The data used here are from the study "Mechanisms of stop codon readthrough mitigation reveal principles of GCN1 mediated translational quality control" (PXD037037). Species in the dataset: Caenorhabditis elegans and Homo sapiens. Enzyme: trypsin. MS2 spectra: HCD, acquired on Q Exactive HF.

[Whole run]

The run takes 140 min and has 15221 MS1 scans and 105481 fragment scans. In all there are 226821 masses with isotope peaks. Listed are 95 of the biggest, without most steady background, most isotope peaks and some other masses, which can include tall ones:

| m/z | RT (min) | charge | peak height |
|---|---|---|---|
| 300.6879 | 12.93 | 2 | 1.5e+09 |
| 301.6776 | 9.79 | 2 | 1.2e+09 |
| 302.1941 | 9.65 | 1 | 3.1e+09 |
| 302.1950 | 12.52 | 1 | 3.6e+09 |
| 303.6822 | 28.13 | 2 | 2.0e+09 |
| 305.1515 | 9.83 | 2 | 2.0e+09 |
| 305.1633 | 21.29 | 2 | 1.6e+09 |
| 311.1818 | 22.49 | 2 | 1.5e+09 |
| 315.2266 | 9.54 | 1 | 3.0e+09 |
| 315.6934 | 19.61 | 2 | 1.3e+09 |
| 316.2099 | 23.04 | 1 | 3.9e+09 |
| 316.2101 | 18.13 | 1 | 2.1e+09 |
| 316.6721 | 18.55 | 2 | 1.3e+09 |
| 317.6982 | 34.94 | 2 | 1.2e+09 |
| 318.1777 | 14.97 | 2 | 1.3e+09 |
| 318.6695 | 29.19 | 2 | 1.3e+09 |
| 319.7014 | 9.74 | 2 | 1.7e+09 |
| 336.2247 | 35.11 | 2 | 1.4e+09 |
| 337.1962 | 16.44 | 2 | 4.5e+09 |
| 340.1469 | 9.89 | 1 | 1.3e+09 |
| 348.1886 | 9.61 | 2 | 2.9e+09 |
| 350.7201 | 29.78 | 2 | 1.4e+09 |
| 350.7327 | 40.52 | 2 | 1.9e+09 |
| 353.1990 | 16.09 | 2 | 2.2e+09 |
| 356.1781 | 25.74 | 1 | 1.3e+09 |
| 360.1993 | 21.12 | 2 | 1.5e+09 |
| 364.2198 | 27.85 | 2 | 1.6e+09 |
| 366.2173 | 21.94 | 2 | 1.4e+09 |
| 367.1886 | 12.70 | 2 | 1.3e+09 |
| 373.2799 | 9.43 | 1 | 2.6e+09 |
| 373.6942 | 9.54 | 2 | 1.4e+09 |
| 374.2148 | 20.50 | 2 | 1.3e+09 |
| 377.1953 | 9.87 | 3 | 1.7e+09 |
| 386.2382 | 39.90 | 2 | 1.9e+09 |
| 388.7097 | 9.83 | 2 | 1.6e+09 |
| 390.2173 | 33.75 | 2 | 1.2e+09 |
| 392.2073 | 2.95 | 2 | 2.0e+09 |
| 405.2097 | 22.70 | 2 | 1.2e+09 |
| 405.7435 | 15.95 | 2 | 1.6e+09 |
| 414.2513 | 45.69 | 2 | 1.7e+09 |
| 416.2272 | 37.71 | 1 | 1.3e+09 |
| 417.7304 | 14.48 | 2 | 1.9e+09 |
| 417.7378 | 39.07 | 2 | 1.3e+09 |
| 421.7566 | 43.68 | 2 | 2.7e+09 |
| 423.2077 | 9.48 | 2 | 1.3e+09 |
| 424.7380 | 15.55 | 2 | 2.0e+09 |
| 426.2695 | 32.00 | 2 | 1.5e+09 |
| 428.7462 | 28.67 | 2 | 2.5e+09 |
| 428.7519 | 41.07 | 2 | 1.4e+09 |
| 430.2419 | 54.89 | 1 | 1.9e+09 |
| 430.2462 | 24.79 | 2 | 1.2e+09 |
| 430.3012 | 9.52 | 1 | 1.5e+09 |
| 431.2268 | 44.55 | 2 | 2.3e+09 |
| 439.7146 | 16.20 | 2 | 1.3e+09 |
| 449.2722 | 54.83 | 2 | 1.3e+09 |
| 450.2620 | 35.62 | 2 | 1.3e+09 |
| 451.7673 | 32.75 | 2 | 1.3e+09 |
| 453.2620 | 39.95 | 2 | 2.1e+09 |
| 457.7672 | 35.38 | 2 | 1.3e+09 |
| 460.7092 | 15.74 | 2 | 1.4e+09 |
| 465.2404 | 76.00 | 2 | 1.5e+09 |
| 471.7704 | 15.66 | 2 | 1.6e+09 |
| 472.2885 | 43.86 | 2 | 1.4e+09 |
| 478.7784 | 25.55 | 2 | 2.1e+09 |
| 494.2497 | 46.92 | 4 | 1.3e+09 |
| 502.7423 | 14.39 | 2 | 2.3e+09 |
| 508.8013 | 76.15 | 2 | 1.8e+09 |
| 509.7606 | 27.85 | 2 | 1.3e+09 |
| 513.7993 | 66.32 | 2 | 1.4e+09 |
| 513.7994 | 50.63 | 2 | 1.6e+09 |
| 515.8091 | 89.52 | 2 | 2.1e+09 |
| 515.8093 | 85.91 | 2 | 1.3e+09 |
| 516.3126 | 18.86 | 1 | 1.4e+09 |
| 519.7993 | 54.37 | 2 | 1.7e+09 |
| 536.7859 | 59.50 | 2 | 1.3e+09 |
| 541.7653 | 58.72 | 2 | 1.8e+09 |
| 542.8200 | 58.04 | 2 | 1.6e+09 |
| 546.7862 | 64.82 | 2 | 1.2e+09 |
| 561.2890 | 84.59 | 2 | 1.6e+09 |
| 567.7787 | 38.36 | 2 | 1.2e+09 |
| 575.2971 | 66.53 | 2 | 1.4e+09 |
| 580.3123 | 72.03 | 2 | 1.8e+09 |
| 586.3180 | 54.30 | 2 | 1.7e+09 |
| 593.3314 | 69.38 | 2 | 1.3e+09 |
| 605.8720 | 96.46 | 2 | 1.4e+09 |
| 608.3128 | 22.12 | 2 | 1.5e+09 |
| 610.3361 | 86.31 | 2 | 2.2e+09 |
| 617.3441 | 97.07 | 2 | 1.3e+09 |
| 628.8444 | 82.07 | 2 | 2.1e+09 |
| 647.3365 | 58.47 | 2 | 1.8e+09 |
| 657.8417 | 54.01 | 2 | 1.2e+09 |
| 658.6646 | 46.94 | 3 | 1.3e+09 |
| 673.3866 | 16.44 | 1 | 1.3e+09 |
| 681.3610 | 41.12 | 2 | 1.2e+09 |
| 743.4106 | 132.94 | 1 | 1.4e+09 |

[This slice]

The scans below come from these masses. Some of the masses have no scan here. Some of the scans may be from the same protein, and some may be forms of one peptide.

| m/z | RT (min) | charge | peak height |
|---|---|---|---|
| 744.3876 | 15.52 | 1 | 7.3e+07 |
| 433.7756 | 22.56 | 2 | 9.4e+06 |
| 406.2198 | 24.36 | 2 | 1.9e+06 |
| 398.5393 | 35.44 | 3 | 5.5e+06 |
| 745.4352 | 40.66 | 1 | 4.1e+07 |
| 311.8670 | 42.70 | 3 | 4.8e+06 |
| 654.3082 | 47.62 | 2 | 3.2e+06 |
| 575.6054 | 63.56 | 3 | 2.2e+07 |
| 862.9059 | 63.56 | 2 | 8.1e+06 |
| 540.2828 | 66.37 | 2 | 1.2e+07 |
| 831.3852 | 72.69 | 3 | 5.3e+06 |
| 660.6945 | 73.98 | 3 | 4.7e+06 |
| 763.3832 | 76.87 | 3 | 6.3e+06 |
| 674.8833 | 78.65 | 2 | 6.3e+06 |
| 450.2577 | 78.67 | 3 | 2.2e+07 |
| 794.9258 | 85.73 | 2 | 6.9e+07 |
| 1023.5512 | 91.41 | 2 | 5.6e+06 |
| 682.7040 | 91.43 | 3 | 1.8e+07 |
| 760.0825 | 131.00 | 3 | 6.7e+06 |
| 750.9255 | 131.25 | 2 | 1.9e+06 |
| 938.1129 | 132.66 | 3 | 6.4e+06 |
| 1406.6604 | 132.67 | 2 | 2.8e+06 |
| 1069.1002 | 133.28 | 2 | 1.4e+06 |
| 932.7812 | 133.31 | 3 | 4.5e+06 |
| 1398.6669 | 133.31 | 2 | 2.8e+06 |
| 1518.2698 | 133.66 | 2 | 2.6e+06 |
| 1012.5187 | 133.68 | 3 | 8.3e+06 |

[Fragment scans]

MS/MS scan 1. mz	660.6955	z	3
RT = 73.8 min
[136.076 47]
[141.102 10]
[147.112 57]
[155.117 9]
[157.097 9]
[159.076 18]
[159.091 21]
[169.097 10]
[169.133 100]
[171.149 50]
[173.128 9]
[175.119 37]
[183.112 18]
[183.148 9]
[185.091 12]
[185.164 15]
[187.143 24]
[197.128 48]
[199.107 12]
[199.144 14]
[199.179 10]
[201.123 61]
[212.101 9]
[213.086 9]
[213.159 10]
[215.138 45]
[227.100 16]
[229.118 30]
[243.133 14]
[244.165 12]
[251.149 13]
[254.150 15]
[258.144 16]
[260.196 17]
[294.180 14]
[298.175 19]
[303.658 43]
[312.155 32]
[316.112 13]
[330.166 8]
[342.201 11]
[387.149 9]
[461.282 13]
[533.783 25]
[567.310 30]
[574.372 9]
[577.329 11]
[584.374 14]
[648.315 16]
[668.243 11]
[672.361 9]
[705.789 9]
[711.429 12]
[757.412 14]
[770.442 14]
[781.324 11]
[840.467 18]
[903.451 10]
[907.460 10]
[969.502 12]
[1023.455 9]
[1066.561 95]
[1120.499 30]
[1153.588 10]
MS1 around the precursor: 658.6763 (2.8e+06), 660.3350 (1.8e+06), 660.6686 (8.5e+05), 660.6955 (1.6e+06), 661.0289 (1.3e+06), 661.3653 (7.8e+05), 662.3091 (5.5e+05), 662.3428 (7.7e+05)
Peak assignments: 175.119 y1, 461.282 y3, 574.372 y4, 711.429 y5, 840.467 y6, 969.502 y7, 1066.561 y8, 533.783 y8^2+, 229.118 b2, 342.201 b3, 201.123 a2, 254.150 internal GVP, 258.144 internal TGV, 312.155 internal DIT-18, 330.166 internal DIT
Peptide matches:
  LDITTLTGVPEEHIK[+57.0215]TR (confidence 0.75)

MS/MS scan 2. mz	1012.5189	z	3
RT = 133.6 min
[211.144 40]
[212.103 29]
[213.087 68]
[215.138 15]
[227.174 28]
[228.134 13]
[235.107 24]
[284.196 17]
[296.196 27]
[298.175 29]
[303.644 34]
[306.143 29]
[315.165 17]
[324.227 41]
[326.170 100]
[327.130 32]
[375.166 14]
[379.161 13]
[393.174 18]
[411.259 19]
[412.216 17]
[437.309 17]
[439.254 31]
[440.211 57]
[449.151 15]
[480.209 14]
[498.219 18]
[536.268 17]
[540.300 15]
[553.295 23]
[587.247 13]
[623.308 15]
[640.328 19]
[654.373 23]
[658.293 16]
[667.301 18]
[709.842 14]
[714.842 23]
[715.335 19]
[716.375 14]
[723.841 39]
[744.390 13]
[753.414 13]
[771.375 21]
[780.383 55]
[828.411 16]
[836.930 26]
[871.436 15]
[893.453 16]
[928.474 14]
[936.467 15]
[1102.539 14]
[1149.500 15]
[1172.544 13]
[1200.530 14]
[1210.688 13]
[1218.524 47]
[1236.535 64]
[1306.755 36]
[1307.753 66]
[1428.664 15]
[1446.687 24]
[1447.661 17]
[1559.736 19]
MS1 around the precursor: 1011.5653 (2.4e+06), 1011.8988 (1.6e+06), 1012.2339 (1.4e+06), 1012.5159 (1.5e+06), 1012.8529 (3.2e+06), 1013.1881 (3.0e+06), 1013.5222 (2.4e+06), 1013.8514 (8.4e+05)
Peak assignments: 498.219 y5, 936.467 y9, 1149.500 b9, 1236.535 b10, 667.301 b11^2+, 1446.687 b12, 723.841 b12^2+, 1559.736 b13, 780.383 b13^2+, 836.930 b14^2+, 893.453 b15^2+, 379.161 y4-18, 480.209 y5-18, 327.130 b3-18, 440.211 b4-18, 587.247 b5-18, 1172.544 b10-64, 1218.524 b10-18, 658.293 b11-18^2+, 1428.664 b12-18, 714.842 b12-18^2+, 715.335 b12-17^2+, 771.375 b13-18^2+, 828.411 b14-17^2+, 928.474 b16-17^2+, 298.175 internal LSP, 306.143 internal TGF, 315.165 internal SLN, 324.227 internal PIL, 326.170 internal PDI, 393.174 internal TGFS, 411.259 internal LSPI, 412.216 internal SLNP, 437.309 internal PILL, 439.254 internal PDII, 540.300 internal PDIIT
Peptide matches:
  ENTLM[+15.9949]FM[+15.9949]HLSPILLLSLNPDIITGFSS (confidence 0.90)

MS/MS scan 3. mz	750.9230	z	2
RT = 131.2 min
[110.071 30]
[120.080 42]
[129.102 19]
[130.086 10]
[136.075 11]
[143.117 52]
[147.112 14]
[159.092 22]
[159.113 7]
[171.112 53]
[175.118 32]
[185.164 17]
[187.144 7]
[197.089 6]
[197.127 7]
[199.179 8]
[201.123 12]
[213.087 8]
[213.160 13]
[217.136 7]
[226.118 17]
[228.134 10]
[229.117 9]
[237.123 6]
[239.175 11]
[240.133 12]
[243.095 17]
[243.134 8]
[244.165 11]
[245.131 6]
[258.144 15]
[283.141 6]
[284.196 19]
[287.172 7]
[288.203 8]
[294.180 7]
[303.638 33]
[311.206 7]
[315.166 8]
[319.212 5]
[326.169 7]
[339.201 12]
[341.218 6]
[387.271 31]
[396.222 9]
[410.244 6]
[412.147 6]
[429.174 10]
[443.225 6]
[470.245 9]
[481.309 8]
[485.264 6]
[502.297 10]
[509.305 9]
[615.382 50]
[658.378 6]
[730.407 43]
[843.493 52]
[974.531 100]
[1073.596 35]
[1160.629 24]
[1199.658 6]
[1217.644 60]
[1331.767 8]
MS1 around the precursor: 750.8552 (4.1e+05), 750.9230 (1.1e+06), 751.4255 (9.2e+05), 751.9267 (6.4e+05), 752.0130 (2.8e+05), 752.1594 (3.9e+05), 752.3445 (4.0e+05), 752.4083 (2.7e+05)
Peak assignments: 175.118 y1, 288.203 y2, 387.271 y3, 502.297 y4, 615.382 y5, 730.407 y6, 843.493 y7, 974.531 y8, 1073.596 y9, 1160.629 y10, 1217.644 y11, 171.112 b2, 284.196 b3, 341.218 b4, 485.264 y4-17, 410.244 b5-18, 509.305 b6-18, 143.117 a2, 185.164 internal VL-28, 201.123 internal LD-28, 213.160 internal VL, 217.136 internal ML-28, 229.117 internal LD, 240.133 internal LGS-18, 245.131 internal ML, 258.144 internal LGS
Peptide matches:
  GLLGSVMLDLDVLR (confidence 0.99)

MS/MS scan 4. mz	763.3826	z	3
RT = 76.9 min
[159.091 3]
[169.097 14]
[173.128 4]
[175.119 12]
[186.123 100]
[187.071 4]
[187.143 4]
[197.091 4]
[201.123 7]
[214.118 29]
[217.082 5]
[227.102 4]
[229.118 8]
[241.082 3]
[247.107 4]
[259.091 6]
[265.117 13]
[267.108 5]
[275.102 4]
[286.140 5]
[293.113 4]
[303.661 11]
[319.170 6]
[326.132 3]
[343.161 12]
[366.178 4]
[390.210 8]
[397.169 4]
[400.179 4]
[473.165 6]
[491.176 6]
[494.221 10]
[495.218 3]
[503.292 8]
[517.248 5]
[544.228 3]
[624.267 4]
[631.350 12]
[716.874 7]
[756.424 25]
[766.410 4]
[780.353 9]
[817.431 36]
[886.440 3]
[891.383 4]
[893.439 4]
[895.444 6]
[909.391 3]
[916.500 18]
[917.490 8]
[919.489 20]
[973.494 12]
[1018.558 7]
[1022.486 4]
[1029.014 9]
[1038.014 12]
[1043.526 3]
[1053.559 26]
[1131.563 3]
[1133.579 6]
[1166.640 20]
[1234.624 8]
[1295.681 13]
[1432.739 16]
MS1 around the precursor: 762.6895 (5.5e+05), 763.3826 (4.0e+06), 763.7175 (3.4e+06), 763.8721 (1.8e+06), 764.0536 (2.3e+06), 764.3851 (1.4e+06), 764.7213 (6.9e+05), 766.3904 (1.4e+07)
Peak assignments: 175.119 y1, 319.170 y3, 390.210 y4, 503.292 y5, 631.350 y6, 817.431 y7, 916.500 y8, 1053.559 y9, 1166.640 y10, 1295.681 y11, 1432.739 y12, 716.874 y12^2+, 766.410 y13^2+, 895.444 y15^2+, 973.494 y17^2+, 1038.014 y18^2+, 214.118 b2, 343.161 b3, 400.179 b4, 893.439 b15^2+, 886.440 y15-18^2+, 1029.014 y18-18^2+, 197.091 b2-17, 326.132 b3-17, 186.123 a2, 187.071 internal EG, 201.123 internal VE-28, 229.118 internal VE, 241.082 internal EE-18, 259.091 internal EE, 267.108 internal HE, 286.140 internal VEG, 366.178 internal EVH, 495.218 internal EEVH, 517.248 internal HELH, 159.091 imm(W)
Peptide matches:
  NVEGVEEVHELHVWQLAGSR (confidence 0.99)

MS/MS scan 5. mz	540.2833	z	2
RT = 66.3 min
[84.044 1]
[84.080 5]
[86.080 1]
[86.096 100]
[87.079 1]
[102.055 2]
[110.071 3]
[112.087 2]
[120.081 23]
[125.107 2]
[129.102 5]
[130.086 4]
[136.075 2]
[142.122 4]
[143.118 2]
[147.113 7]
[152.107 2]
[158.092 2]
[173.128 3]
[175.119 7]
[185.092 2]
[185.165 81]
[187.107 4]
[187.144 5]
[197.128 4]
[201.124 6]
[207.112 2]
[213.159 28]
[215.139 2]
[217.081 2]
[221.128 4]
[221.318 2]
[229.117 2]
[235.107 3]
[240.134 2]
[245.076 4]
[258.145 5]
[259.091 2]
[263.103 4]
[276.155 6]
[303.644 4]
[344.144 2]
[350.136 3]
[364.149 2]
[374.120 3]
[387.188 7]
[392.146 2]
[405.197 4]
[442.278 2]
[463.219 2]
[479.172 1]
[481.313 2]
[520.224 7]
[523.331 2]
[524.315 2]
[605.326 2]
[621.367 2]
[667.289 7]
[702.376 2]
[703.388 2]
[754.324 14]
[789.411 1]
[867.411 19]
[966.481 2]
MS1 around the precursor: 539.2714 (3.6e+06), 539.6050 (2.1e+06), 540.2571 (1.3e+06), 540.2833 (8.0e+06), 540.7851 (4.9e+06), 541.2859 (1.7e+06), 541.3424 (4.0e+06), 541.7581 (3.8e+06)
Peak assignments: 147.113 y1, 276.155 y2, 405.197 y3, 520.224 y4, 667.289 y5, 754.324 y6, 867.411 y7, 966.481 y8, 213.159 b2, 129.102 y1-18, 130.086 y1-17, 258.145 y2-18, 387.188 y3-18, 185.165 a2, 173.128 internal LS-28, 201.124 internal LS, 207.112 internal SF-28, 217.081 internal DE-28, 235.107 internal SF, 245.076 internal DE, 259.091 internal EE, 263.103 internal FD, 350.136 internal SFD, 374.120 internal DEE, 392.146 internal FDE, 463.219 internal LSFD, 84.044 imm(E-18), 84.080 imm(K-17), 86.096 imm(L/I), 102.055 imm(E), 120.081 imm(F)
Peptide matches:
  LVLSFDEEK (confidence 0.99)

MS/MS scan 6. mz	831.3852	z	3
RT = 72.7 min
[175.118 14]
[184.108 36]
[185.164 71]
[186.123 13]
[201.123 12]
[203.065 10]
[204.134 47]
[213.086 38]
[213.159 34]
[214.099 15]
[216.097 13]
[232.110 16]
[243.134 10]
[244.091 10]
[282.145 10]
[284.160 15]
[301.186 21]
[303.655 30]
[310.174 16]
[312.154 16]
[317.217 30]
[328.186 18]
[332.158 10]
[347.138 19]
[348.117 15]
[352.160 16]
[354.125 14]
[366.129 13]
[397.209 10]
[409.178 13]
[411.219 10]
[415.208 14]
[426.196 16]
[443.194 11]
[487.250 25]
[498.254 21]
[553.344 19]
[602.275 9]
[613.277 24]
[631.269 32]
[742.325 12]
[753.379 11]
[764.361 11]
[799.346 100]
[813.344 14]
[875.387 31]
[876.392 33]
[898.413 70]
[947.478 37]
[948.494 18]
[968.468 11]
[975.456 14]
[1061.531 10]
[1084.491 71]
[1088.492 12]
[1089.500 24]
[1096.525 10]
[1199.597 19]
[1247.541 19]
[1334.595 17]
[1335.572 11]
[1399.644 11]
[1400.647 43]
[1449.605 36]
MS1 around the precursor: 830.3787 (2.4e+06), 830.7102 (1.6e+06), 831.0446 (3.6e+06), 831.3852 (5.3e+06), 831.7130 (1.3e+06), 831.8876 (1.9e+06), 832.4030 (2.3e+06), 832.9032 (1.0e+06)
Peak assignments: 175.118 y1, 613.277 y4, 742.325 y5, 898.413 y6, 1084.491 b19^2+, 201.123 a2
Peptide matches:
  LDILDTAGQEEFGAMREQYM[+15.9949]R picked at isotope +3 (confidence 0.35)

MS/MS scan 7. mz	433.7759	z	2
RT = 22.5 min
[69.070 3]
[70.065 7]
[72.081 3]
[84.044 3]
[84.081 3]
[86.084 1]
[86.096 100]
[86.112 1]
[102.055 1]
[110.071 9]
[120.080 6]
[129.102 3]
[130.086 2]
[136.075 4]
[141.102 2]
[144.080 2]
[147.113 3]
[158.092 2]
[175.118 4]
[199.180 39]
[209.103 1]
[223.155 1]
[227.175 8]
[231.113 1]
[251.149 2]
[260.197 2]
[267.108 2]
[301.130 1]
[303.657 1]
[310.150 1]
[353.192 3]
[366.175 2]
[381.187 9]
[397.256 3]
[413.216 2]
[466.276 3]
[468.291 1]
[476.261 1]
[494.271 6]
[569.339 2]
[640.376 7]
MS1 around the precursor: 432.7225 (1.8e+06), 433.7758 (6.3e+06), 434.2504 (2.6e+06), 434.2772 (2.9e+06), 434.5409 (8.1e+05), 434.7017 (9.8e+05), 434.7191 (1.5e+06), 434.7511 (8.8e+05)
Peak assignments: 147.113 y1, 260.197 y2, 397.256 y3, 468.291 y4, 569.339 y5, 640.376 y6, 227.175 b2, 129.102 y1-18, 130.086 y1-17, 199.180 a2, 209.103 internal AH, 223.155 internal HI-28, 251.149 internal HI, 310.150 internal TAH, 381.187 internal ATAH, 84.081 imm(K-17), 86.096 imm(L/I), 110.071 imm(H)
Peptide matches:
  IIATAHIK (confidence 0.99)

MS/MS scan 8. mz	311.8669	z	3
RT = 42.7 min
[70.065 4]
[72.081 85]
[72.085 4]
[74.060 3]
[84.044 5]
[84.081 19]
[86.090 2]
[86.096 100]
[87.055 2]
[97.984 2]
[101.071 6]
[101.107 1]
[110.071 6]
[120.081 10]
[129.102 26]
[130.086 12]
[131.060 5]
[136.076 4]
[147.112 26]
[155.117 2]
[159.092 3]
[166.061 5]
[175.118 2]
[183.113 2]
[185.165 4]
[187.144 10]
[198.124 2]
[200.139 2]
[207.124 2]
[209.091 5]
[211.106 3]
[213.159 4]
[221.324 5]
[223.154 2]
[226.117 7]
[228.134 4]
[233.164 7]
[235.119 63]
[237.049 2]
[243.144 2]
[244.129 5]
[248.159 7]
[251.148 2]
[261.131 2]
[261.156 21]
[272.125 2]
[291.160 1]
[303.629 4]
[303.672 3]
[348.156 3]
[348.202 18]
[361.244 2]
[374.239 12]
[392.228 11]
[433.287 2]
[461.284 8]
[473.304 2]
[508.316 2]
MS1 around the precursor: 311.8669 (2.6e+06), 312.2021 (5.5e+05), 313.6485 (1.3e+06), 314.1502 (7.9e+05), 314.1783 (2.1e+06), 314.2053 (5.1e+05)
Peak assignments: 147.112 y1, 74.060 y1^2+, 261.156 y2, 374.239 y3, 473.304 y4, 235.119 b2, 348.202 b3, 461.284 b4, 129.102 y1-18, 130.086 y1-17, 243.144 y2-18, 244.129 y2-17, 207.124 a2, 185.165 internal LV-28, 200.139 internal LN-28, 213.159 internal LV, 223.154 internal HL-28, 228.134 internal LN, 251.148 internal HL, 70.065 imm(P), 72.081 imm(V), 84.081 imm(K-17), 86.096 imm(L/I), 87.055 imm(N), 101.107 imm(K), 110.071 imm(H)
Peptide matches:
  PHLLVLNK (confidence 0.98)

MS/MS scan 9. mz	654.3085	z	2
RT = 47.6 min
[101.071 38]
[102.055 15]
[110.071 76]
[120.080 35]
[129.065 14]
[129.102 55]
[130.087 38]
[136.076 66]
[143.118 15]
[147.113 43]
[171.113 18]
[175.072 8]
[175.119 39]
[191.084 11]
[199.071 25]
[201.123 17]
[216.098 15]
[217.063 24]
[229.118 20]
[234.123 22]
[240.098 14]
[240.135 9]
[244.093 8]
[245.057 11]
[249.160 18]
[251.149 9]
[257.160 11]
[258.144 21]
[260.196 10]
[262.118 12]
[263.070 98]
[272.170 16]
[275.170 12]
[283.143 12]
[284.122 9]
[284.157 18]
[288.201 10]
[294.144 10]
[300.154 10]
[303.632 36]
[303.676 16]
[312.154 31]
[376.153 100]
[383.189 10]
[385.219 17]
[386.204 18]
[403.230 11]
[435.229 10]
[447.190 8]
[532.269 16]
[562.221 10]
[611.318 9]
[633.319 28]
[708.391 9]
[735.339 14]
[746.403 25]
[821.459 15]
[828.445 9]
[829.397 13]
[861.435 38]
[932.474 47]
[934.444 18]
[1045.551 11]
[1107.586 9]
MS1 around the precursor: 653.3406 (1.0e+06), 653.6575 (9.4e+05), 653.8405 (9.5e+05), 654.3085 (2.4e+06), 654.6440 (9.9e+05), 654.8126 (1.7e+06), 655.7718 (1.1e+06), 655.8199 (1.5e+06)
Peak assignments: 147.113 y1, 275.170 y2, 403.230 y3, 532.269 y4, 633.319 y5, 746.403 y6, 861.435 y7, 932.474 y8, 1045.551 y9, 263.070 b2, 376.153 b3, 447.190 b4, 562.221 b5, 129.102 y1-18, 130.087 y1-17, 257.160 y2-18, 258.144 y2-17, 385.219 y3-18, 386.204 y3-17, 199.071 b2-64, 245.057 b2-18, 312.154 b3-64, 383.189 b4-64, 300.154 internal DLA, 101.071 imm(Q), 102.055 imm(E)
Peptide matches:
  M[+15.9949]DLADLTEQQK (confidence 0.99)

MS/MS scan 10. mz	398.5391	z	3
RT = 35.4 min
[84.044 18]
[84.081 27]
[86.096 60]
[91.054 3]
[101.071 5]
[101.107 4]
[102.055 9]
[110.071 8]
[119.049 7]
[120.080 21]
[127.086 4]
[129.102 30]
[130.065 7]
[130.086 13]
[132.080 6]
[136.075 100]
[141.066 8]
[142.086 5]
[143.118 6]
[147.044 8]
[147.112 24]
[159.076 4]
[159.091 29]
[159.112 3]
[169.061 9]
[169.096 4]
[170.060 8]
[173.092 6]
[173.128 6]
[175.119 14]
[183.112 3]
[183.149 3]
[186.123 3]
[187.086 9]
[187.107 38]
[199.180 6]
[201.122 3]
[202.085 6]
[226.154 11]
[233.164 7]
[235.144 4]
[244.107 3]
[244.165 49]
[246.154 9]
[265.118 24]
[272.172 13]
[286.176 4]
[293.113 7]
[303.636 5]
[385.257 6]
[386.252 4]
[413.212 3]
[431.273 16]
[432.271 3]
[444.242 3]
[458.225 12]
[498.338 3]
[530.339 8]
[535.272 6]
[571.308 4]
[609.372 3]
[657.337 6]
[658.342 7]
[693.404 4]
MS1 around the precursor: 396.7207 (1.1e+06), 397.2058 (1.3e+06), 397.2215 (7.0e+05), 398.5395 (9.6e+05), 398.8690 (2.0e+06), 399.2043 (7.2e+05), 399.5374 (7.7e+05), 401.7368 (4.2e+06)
Peak assignments: 175.119 y1, 535.272 y4, 173.092 b2, 286.176 b3, 444.242 b5, 658.342 b7, 84.044 imm(Q-17), 86.096 imm(L/I), 101.071 imm(Q)
Peptide matches:
  TALSAVDMTQR picked at isotope +1 (confidence 0.30)

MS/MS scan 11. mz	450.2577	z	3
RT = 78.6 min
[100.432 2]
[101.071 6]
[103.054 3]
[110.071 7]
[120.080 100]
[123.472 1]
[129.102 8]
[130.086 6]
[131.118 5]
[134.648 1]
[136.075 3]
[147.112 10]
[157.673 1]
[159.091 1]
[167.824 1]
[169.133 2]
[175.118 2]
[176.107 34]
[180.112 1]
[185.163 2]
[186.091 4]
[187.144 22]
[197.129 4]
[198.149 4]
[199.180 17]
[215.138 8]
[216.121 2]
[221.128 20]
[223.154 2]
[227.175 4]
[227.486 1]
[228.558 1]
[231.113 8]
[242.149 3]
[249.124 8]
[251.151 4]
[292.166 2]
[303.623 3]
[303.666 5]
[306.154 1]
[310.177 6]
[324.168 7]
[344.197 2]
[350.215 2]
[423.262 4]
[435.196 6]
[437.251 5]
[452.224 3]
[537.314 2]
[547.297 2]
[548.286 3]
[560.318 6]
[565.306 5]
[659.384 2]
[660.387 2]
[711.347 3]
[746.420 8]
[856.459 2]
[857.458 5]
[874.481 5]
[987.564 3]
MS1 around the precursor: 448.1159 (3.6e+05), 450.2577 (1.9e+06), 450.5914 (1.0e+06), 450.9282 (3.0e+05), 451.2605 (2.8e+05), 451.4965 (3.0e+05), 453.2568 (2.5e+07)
Peak assignments: 147.112 y1, 310.177 y2, 423.262 y3, 560.318 y4, 659.384 y5, 746.420 y6, 874.481 y7, 987.564 y8, 249.124 b2, 129.102 y1-18, 130.086 y1-17, 292.166 y2-18, 856.459 y7-18, 857.458 y7-17, 231.113 b2-18, 344.197 b3-18, 221.128 a2, 187.144 internal TL-28, 197.129 internal TL-18, 199.180 internal LL-28, 215.138 internal TL, 223.154 internal HI-28, 227.175 internal LL, 242.149 internal LQ, 251.151 internal HI, 306.154 internal SVH-18, 324.168 internal SVH, 437.251 internal SVHI, 452.224 internal QSVH, 101.071 imm(Q), 110.071 imm(H), 120.080 imm(F), 136.075 imm(Y)
Peptide matches:
  FTLLQSVHIYK (confidence 0.99)

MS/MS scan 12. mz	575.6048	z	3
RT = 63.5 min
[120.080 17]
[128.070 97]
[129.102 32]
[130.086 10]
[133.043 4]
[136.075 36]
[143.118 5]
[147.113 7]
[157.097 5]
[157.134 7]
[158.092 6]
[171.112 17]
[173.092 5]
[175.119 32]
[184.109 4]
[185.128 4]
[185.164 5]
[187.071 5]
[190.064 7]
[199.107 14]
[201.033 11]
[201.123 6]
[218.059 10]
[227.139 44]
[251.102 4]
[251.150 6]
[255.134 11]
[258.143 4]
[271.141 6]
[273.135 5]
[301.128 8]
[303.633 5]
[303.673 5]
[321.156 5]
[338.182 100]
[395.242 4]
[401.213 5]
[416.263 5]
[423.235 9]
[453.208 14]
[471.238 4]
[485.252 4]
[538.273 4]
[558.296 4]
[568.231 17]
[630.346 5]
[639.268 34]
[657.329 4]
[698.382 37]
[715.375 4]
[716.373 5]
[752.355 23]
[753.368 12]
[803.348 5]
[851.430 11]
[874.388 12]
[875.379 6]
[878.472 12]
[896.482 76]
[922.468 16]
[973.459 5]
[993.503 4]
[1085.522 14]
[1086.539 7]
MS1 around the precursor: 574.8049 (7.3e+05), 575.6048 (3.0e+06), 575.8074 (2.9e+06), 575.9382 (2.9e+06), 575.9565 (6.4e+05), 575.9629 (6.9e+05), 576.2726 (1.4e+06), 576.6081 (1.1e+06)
Peak assignments: 175.119 y1, 338.182 y2, 453.208 y3, 568.231 y4, 639.268 y5, 752.355 y6, 851.430 y7, 922.468 y8, 1085.522 y9, 218.059 b2, 803.348 b7, 874.388 b8, 973.459 b9, 1086.539 b10, 158.092 y1-17, 321.156 y2-17, 190.064 a2, 423.235 internal TALH, 471.238 internal HYAV, 485.252 internal ALHY, 133.043 imm(C(cam)), 136.075 imm(Y)
Peptide matches:
  GC[+57.0215]TALHYAVLADDYR (confidence 0.99)

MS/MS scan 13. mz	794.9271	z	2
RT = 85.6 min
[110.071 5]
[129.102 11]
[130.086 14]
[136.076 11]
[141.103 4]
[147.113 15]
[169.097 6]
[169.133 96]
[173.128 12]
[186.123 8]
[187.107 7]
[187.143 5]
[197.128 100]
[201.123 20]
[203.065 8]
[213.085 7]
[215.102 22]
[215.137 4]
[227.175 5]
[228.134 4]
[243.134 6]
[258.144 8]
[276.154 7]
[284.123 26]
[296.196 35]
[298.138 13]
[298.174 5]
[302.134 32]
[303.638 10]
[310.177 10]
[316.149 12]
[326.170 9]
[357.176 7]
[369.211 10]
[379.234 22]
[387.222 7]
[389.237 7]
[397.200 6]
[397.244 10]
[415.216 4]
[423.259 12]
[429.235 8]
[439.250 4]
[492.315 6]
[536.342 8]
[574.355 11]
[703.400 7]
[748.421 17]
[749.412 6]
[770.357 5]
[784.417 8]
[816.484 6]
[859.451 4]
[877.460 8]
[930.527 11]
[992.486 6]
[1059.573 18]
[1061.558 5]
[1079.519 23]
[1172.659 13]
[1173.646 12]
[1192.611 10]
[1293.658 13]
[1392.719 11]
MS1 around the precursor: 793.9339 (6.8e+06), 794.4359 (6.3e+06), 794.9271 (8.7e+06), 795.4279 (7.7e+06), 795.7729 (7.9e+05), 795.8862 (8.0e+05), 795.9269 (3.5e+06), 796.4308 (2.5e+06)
Peak assignments: 147.113 y1, 310.177 y2, 423.259 y3, 536.342 y4, 748.421 y6, 877.460 y7, 992.486 y8, 1079.519 y9, 1192.611 y10, 1293.658 y11, 1392.719 y12, 197.128 b2, 296.196 b3, 397.244 b4, 129.102 y1-18, 130.086 y1-17, 859.451 y7-18, 379.234 b4-18, 492.315 b5-18, 169.133 a2, 173.128 internal VT-28, 187.143 internal TI-28, 201.123 internal VT, 203.065 internal SD, 213.085 internal PD, 215.137 internal TI, 227.175 internal IL, 298.138 internal ISD-18, 316.149 internal ISD, 326.170 internal PDI, 136.076 imm(Y)
Peptide matches:
  PVVTISDEPDILYK (confidence 0.99)

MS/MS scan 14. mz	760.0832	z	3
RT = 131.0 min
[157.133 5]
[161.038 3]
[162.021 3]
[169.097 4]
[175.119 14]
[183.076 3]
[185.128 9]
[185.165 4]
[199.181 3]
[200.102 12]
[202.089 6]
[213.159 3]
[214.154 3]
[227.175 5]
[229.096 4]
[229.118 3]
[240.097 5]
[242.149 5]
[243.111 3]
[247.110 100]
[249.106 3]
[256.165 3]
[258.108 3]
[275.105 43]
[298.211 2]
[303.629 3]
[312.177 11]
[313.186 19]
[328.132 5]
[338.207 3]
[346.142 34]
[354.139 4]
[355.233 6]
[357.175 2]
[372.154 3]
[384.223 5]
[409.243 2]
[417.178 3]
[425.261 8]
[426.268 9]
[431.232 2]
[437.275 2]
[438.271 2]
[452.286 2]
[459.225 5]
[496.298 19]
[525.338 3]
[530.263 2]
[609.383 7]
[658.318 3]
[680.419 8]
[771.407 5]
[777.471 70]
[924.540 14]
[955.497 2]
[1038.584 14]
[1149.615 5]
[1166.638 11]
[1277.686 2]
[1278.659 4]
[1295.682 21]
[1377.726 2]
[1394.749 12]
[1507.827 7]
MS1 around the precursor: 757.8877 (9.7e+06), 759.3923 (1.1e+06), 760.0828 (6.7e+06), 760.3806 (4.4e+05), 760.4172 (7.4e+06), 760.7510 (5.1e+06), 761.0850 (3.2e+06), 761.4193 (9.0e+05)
Peak assignments: no assignments
Peptide matches: unidentified

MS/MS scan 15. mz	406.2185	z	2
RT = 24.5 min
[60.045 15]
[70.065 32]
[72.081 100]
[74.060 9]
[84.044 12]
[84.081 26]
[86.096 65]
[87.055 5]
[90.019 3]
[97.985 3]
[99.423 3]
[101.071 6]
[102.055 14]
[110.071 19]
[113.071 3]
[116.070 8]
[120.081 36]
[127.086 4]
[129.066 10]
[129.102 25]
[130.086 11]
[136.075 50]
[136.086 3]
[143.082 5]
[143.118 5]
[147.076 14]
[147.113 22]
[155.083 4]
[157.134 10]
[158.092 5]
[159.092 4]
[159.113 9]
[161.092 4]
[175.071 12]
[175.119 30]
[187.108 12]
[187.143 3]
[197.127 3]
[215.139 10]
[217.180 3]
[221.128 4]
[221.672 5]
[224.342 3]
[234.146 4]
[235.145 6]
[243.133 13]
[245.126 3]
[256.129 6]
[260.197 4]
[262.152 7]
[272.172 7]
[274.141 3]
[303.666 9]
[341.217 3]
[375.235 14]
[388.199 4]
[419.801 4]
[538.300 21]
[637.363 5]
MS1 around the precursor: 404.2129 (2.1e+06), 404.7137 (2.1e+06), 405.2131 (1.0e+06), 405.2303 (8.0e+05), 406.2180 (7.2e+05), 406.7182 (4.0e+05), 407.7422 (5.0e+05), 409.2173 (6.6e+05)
Peak assignments: 175.119 y1, 262.152 y2, 375.235 y3, 538.300 y4, 637.363 y5, 175.071 b2, 274.141 b3, 158.092 y1-17, 245.126 y2-17, 256.129 b3-18, 60.045 a1, 147.076 a2, 159.113 internal SV-28, 187.108 internal SV, 72.081 imm(V), 86.096 imm(L/I), 136.075 imm(Y)
Peptide matches:
  SSVYLSR (confidence 0.98)

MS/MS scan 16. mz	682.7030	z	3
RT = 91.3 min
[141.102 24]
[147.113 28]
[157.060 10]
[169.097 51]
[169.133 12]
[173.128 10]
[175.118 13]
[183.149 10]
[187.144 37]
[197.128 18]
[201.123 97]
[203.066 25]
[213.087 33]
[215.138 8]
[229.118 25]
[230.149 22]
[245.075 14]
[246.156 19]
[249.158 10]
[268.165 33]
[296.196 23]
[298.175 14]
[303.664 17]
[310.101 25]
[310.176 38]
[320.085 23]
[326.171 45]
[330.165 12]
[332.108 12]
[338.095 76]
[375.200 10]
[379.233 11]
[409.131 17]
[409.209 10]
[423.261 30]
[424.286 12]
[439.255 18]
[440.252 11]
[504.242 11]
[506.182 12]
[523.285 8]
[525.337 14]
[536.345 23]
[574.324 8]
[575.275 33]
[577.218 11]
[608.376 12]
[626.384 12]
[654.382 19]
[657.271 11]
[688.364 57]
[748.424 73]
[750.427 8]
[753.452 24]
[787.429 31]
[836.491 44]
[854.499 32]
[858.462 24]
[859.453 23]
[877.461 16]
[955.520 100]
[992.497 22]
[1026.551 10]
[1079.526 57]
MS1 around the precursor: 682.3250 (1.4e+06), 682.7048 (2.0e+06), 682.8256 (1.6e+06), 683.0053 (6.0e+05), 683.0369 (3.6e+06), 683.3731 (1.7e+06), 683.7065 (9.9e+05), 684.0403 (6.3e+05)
Against scan 13, the neutral mass is about 457.25 Da heavier. Recurring here: scan 13's y1, y2, y3, y4, y6, y7, y8 and y9. Shifted by that mass: scan 13's b2 to 654.382 (b6 here), b3 to 753.452 (b7 here), b4 to 854.499 (b8 here).
Peak assignments: 147.113 y1, 310.176 y2, 423.261 y3, 536.345 y4, 748.424 y6, 877.461 y7, 992.497 y8, 1079.526 y9, 229.118 b2, 330.165 b3, 654.382 b6, 753.452 b7, 854.499 b8, 859.453 y7-18, 440.252 b4-18, 836.491 b8-18, 201.123 a2, 626.384 a6, 296.196 internal PVV, 326.171 internal PDI, 332.108 internal SDE, 439.255 internal PDIL
Peptide matches:
  DLTKPVVTISDEPDILYK (confidence 0.99)

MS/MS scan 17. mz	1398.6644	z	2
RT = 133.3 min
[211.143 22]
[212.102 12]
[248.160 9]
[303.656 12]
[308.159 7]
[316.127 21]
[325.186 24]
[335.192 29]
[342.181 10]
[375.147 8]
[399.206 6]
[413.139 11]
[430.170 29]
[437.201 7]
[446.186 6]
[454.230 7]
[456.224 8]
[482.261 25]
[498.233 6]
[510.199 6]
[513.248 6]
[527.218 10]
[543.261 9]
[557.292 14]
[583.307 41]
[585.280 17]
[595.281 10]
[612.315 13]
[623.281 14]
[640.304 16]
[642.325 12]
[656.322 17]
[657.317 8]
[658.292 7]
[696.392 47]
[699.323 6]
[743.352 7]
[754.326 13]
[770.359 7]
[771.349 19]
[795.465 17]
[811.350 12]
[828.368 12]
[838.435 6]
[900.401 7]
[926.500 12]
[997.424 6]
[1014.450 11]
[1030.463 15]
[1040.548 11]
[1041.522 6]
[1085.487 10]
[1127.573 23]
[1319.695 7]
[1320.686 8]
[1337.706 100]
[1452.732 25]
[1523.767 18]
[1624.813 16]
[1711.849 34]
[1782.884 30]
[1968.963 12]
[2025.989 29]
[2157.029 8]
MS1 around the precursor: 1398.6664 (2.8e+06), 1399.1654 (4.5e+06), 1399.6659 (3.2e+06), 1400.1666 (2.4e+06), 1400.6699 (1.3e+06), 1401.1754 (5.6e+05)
Peak assignments: 248.160 y2, 335.192 y3, 482.261 y4, 583.307 y5, 696.392 y6, 795.465 y7, 926.500 y8, 1040.548 y9, 1127.573 y10, 1337.706 y12, 1452.732 y13, 1523.767 y14, 1624.813 y15, 1711.849 y16, 1782.884 y17, 1968.963 y18, 2025.989 y19, 2157.029 y20, 316.127 b2, 430.170 b3, 527.218 b4, 640.304 b5, 771.349 b6, 828.368 b7, 1014.450 b8, 1085.487 b9, 1319.695 y12-18, 1320.686 y12-17, 413.139 b3-17, 510.199 b4-17, 623.281 b5-17, 754.326 b6-17, 811.350 b7-17, 997.424 b8-17, 612.315 a5, 743.352 a6, 211.143 internal PL, 212.102 internal NP, 325.186 internal NPL, 342.181 internal PLM, 375.147 internal MGW, 399.206 internal PLMG, 437.201 internal TFST, 446.186 internal MGWA, 454.230 internal ENPL, 456.224 internal NPLM, 543.261 internal PLSNM, 585.280 internal PLMGW, 642.325 internal PLSNMV, 656.322 internal PLMGWA
Peptide matches:
  WENPLMGWASTADPLSNMVLTFSTK (confidence 0.99)

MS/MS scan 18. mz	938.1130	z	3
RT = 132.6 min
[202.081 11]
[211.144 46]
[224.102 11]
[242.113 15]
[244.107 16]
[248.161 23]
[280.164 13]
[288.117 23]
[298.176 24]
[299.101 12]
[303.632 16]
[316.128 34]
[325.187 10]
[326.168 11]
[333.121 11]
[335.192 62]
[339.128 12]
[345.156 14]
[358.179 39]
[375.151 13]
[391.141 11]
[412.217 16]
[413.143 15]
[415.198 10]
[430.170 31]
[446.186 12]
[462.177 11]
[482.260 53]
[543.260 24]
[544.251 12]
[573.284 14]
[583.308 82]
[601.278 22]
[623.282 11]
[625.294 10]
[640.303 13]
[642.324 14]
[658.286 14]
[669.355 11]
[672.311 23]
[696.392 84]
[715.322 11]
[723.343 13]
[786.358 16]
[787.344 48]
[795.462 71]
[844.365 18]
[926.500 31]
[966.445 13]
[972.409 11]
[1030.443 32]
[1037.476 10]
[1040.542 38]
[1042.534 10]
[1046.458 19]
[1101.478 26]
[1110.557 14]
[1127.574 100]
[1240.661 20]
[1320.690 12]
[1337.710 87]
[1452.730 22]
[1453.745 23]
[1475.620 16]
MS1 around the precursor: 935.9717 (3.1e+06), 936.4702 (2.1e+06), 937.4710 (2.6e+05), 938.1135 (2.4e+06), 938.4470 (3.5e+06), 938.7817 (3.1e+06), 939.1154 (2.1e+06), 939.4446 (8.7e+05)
Against scan 17, this peptide measures about 16.00 Da heavier. Shared peaks include that scan's y5, y6, y7, y8, y9, y10, y12 and y13. Moved by the same mass: that scan's b6 to 787.344, b7 to 844.365, b8 to 1030.443, b9 to 1101.478.
Peak assignments: 248.161 y2, 335.192 y3, 482.260 y4, 583.308 y5, 696.392 y6, 795.462 y7, 926.500 y8, 1040.542 y9, 1127.574 y10, 1240.661 y11, 1337.710 y12, 669.355 y12^2+, 1452.730 y13, 316.128 b2, 430.170 b3, 640.303 b5, 787.344 b6, 844.365 b7, 1030.443 b8, 1101.478 b9, 1475.620 b13, 1110.557 y10-17, 1320.690 y12-17, 413.143 b3-17, 623.282 b5-17, 723.343 b6-64, 966.445 b8-64, 1037.476 b9-64, 202.081 internal SN, 211.144 internal PL, 244.107 internal GW, 280.164 internal PLS-18, 288.117 internal TAD, 298.176 internal PLS, 325.187 internal NPL, 326.168 internal DPL, 333.121 internal SNM, 345.156 internal WAS, 358.179 internal PLM[+15.9949], 375.151 internal STAD, 391.141 internal M[+15.9949]GW, 412.217 internal PLSN, 415.198 internal PLM[+15.9949]G, 462.177 internal M[+15.9949]GWA, 543.260 internal PLSNM, 601.278 internal PLM[+15.9949]GW, 642.324 internal PLSNMV, 672.311 internal PLM[+15.9949]GWA, 1453.745 y13 13C
Peptide matches:
  WENPLM[+15.9949]GWASTADPLSNMVLTFSTK (confidence 0.99)

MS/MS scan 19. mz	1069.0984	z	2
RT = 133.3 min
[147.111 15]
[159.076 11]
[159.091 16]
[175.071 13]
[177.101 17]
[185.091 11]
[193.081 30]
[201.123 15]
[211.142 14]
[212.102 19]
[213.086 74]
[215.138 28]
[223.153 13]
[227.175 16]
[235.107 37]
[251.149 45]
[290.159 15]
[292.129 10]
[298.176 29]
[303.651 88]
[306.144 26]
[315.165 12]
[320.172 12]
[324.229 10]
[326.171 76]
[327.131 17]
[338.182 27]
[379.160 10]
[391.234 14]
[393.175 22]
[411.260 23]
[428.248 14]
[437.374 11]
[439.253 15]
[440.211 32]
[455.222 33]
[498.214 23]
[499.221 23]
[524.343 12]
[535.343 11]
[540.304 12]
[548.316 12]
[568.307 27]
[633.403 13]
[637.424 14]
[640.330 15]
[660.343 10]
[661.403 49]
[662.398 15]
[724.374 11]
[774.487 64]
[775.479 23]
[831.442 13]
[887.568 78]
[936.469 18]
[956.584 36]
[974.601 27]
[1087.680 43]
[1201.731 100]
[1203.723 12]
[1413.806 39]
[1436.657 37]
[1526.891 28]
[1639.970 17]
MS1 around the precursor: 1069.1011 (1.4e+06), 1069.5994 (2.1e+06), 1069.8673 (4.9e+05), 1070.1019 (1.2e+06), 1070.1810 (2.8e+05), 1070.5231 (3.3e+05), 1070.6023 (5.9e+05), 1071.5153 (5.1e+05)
Relative to scan 2, the neutral mass is about 898.35 Da lighter. The peaks in common include that scan's y5 and y9. Shifted by that mass: that scan's b9 to 251.149 (b2 here), b10 to 338.182 (b3 here).
Peak assignments: 193.081 y2, 498.214 y5, 724.374 y7, 936.469 y9, 251.149 b2, 338.182 b3, 548.316 b5, 661.403 b6, 774.487 b7, 887.568 b8, 974.601 b9, 1087.680 b10, 1201.731 b11, 1413.806 b13, 1526.891 b14, 1639.970 b15, 175.071 y2-18, 379.160 y4-18, 320.172 b3-18, 956.584 b9-18, 535.343 b10-18^2+, 223.153 a2, 633.403 a6, 159.076 internal TG, 185.091 internal SP, 201.123 internal LS, 211.142 internal PI, 212.102 internal NP, 213.086 internal PD, 215.138 internal IT, 227.175 internal IL, 235.107 internal FS, 292.129 internal GFS, 298.176 internal LSP, 306.144 internal TGF, 315.165 internal SLN, 324.229 internal PIL, 326.171 internal PDI, 327.131 internal NPD, 393.175 internal TGFS, 411.260 internal LSPI, 428.248 internal LSLN, 439.253 internal PDII, 440.211 internal LNPD, 540.304 internal PDIIT, 637.424 internal PILLLS
Peptide matches:
  HLSPILLLSLNPDIITGFSS (confidence 0.99)

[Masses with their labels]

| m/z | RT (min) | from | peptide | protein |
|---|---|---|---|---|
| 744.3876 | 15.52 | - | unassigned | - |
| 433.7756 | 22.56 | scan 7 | IIATAHIK | SLC30A1 |
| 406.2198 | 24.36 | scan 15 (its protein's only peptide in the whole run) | SSVYLSR | ELP1 (or a close relative) (rests on one peptide) |
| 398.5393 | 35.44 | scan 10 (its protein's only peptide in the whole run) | TALSAVDMTQR picked at isotope +1 (only a guess) | POLR1A, if the peptide is right (rests on one peptide) |
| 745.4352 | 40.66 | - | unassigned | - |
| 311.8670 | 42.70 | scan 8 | PHLLVLNK | MTG1 |
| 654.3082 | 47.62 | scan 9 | M[+15.9949]DLADLTEQQK | MTG1 |
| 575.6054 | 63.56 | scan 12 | GC[+57.0215]TALHYAVLADDYR | CLPB |
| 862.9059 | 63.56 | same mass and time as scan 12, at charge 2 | GC[+57.0215]TALHYAVLADDYR | CLPB |
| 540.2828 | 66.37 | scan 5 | LVLSFDEEK | NOL12 |
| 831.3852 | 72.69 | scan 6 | LDILDTAGQEEFGAMREQYM[+15.9949]R picked at isotope +3 (only a guess) | RRAS2 (or a close relative), if the peptide is right |
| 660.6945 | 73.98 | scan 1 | LDITTLTGVPEEHIK[+57.0215]TR (uncertain) | NDUFS4, if the peptide is right |
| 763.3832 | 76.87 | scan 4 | NVEGVEEVHELHVWQLAGSR | SLC30A1 |
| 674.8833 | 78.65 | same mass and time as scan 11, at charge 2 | FTLLQSVHIYK | MRPS10 |
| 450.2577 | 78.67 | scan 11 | FTLLQSVHIYK | MRPS10 |
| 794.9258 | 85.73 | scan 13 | PVVTISDEPDILYK | MRPS10 |
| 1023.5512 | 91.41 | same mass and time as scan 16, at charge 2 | DLTKPVVTISDEPDILYK | MRPS10 |
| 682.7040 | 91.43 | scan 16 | DLTKPVVTISDEPDILYK | MRPS10 |
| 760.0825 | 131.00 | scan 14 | unassigned | - |
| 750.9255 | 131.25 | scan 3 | GLLGSVMLDLDVLR | MTG1 |
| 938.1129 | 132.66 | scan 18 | WENPLM[+15.9949]GWASTADPLSNMVLTFSTK | NDUFS4 |
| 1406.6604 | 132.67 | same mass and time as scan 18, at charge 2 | WENPLM[+15.9949]GWASTADPLSNMVLTFSTK | NDUFS4 |
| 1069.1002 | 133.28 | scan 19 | HLSPILLLSLNPDIITGFSS | MT-ND4 |
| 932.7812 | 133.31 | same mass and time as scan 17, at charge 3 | WENPLMGWASTADPLSNMVLTFSTK | NDUFS4 |
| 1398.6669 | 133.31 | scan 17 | WENPLMGWASTADPLSNMVLTFSTK | NDUFS4 |
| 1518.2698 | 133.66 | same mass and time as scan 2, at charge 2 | ENTLM[+15.9949]FM[+15.9949]HLSPILLLSLNPDIITGFSS | MT-ND4 |
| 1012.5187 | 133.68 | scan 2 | ENTLM[+15.9949]FM[+15.9949]HLSPILLLSLNPDIITGFSS | MT-ND4 |

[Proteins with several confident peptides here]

- Scans 2 and 19: 2 peptides of NADH-ubiquinone oxidoreductase chain 4 (MT-ND4, P03905, Homo sapiens). These scans cover residues 433-459 of its 459 residues.
- Scans 3, 8 and 9: 3 peptides of Mitochondrial ribosome-associated GTPase 1 (MTG1, Q9BT17, Homo sapiens). These scans cover residues 77-95 and 312-325 of its 334 residues.
- Scans 4 and 7: 2 peptides of Proton-coupled zinc antiporter SLC30A1 (SLC30A1, Q9Y6M5, Homo sapiens). These scans cover residues 362-389 of its 507 residues.
- Scans 11, 13 and 16: 3 peptides of Small ribosomal subunit protein uS10m (MRPS10, P82664, Homo sapiens). These scans cover residues 57-74 and 118-128 of its 201 residues.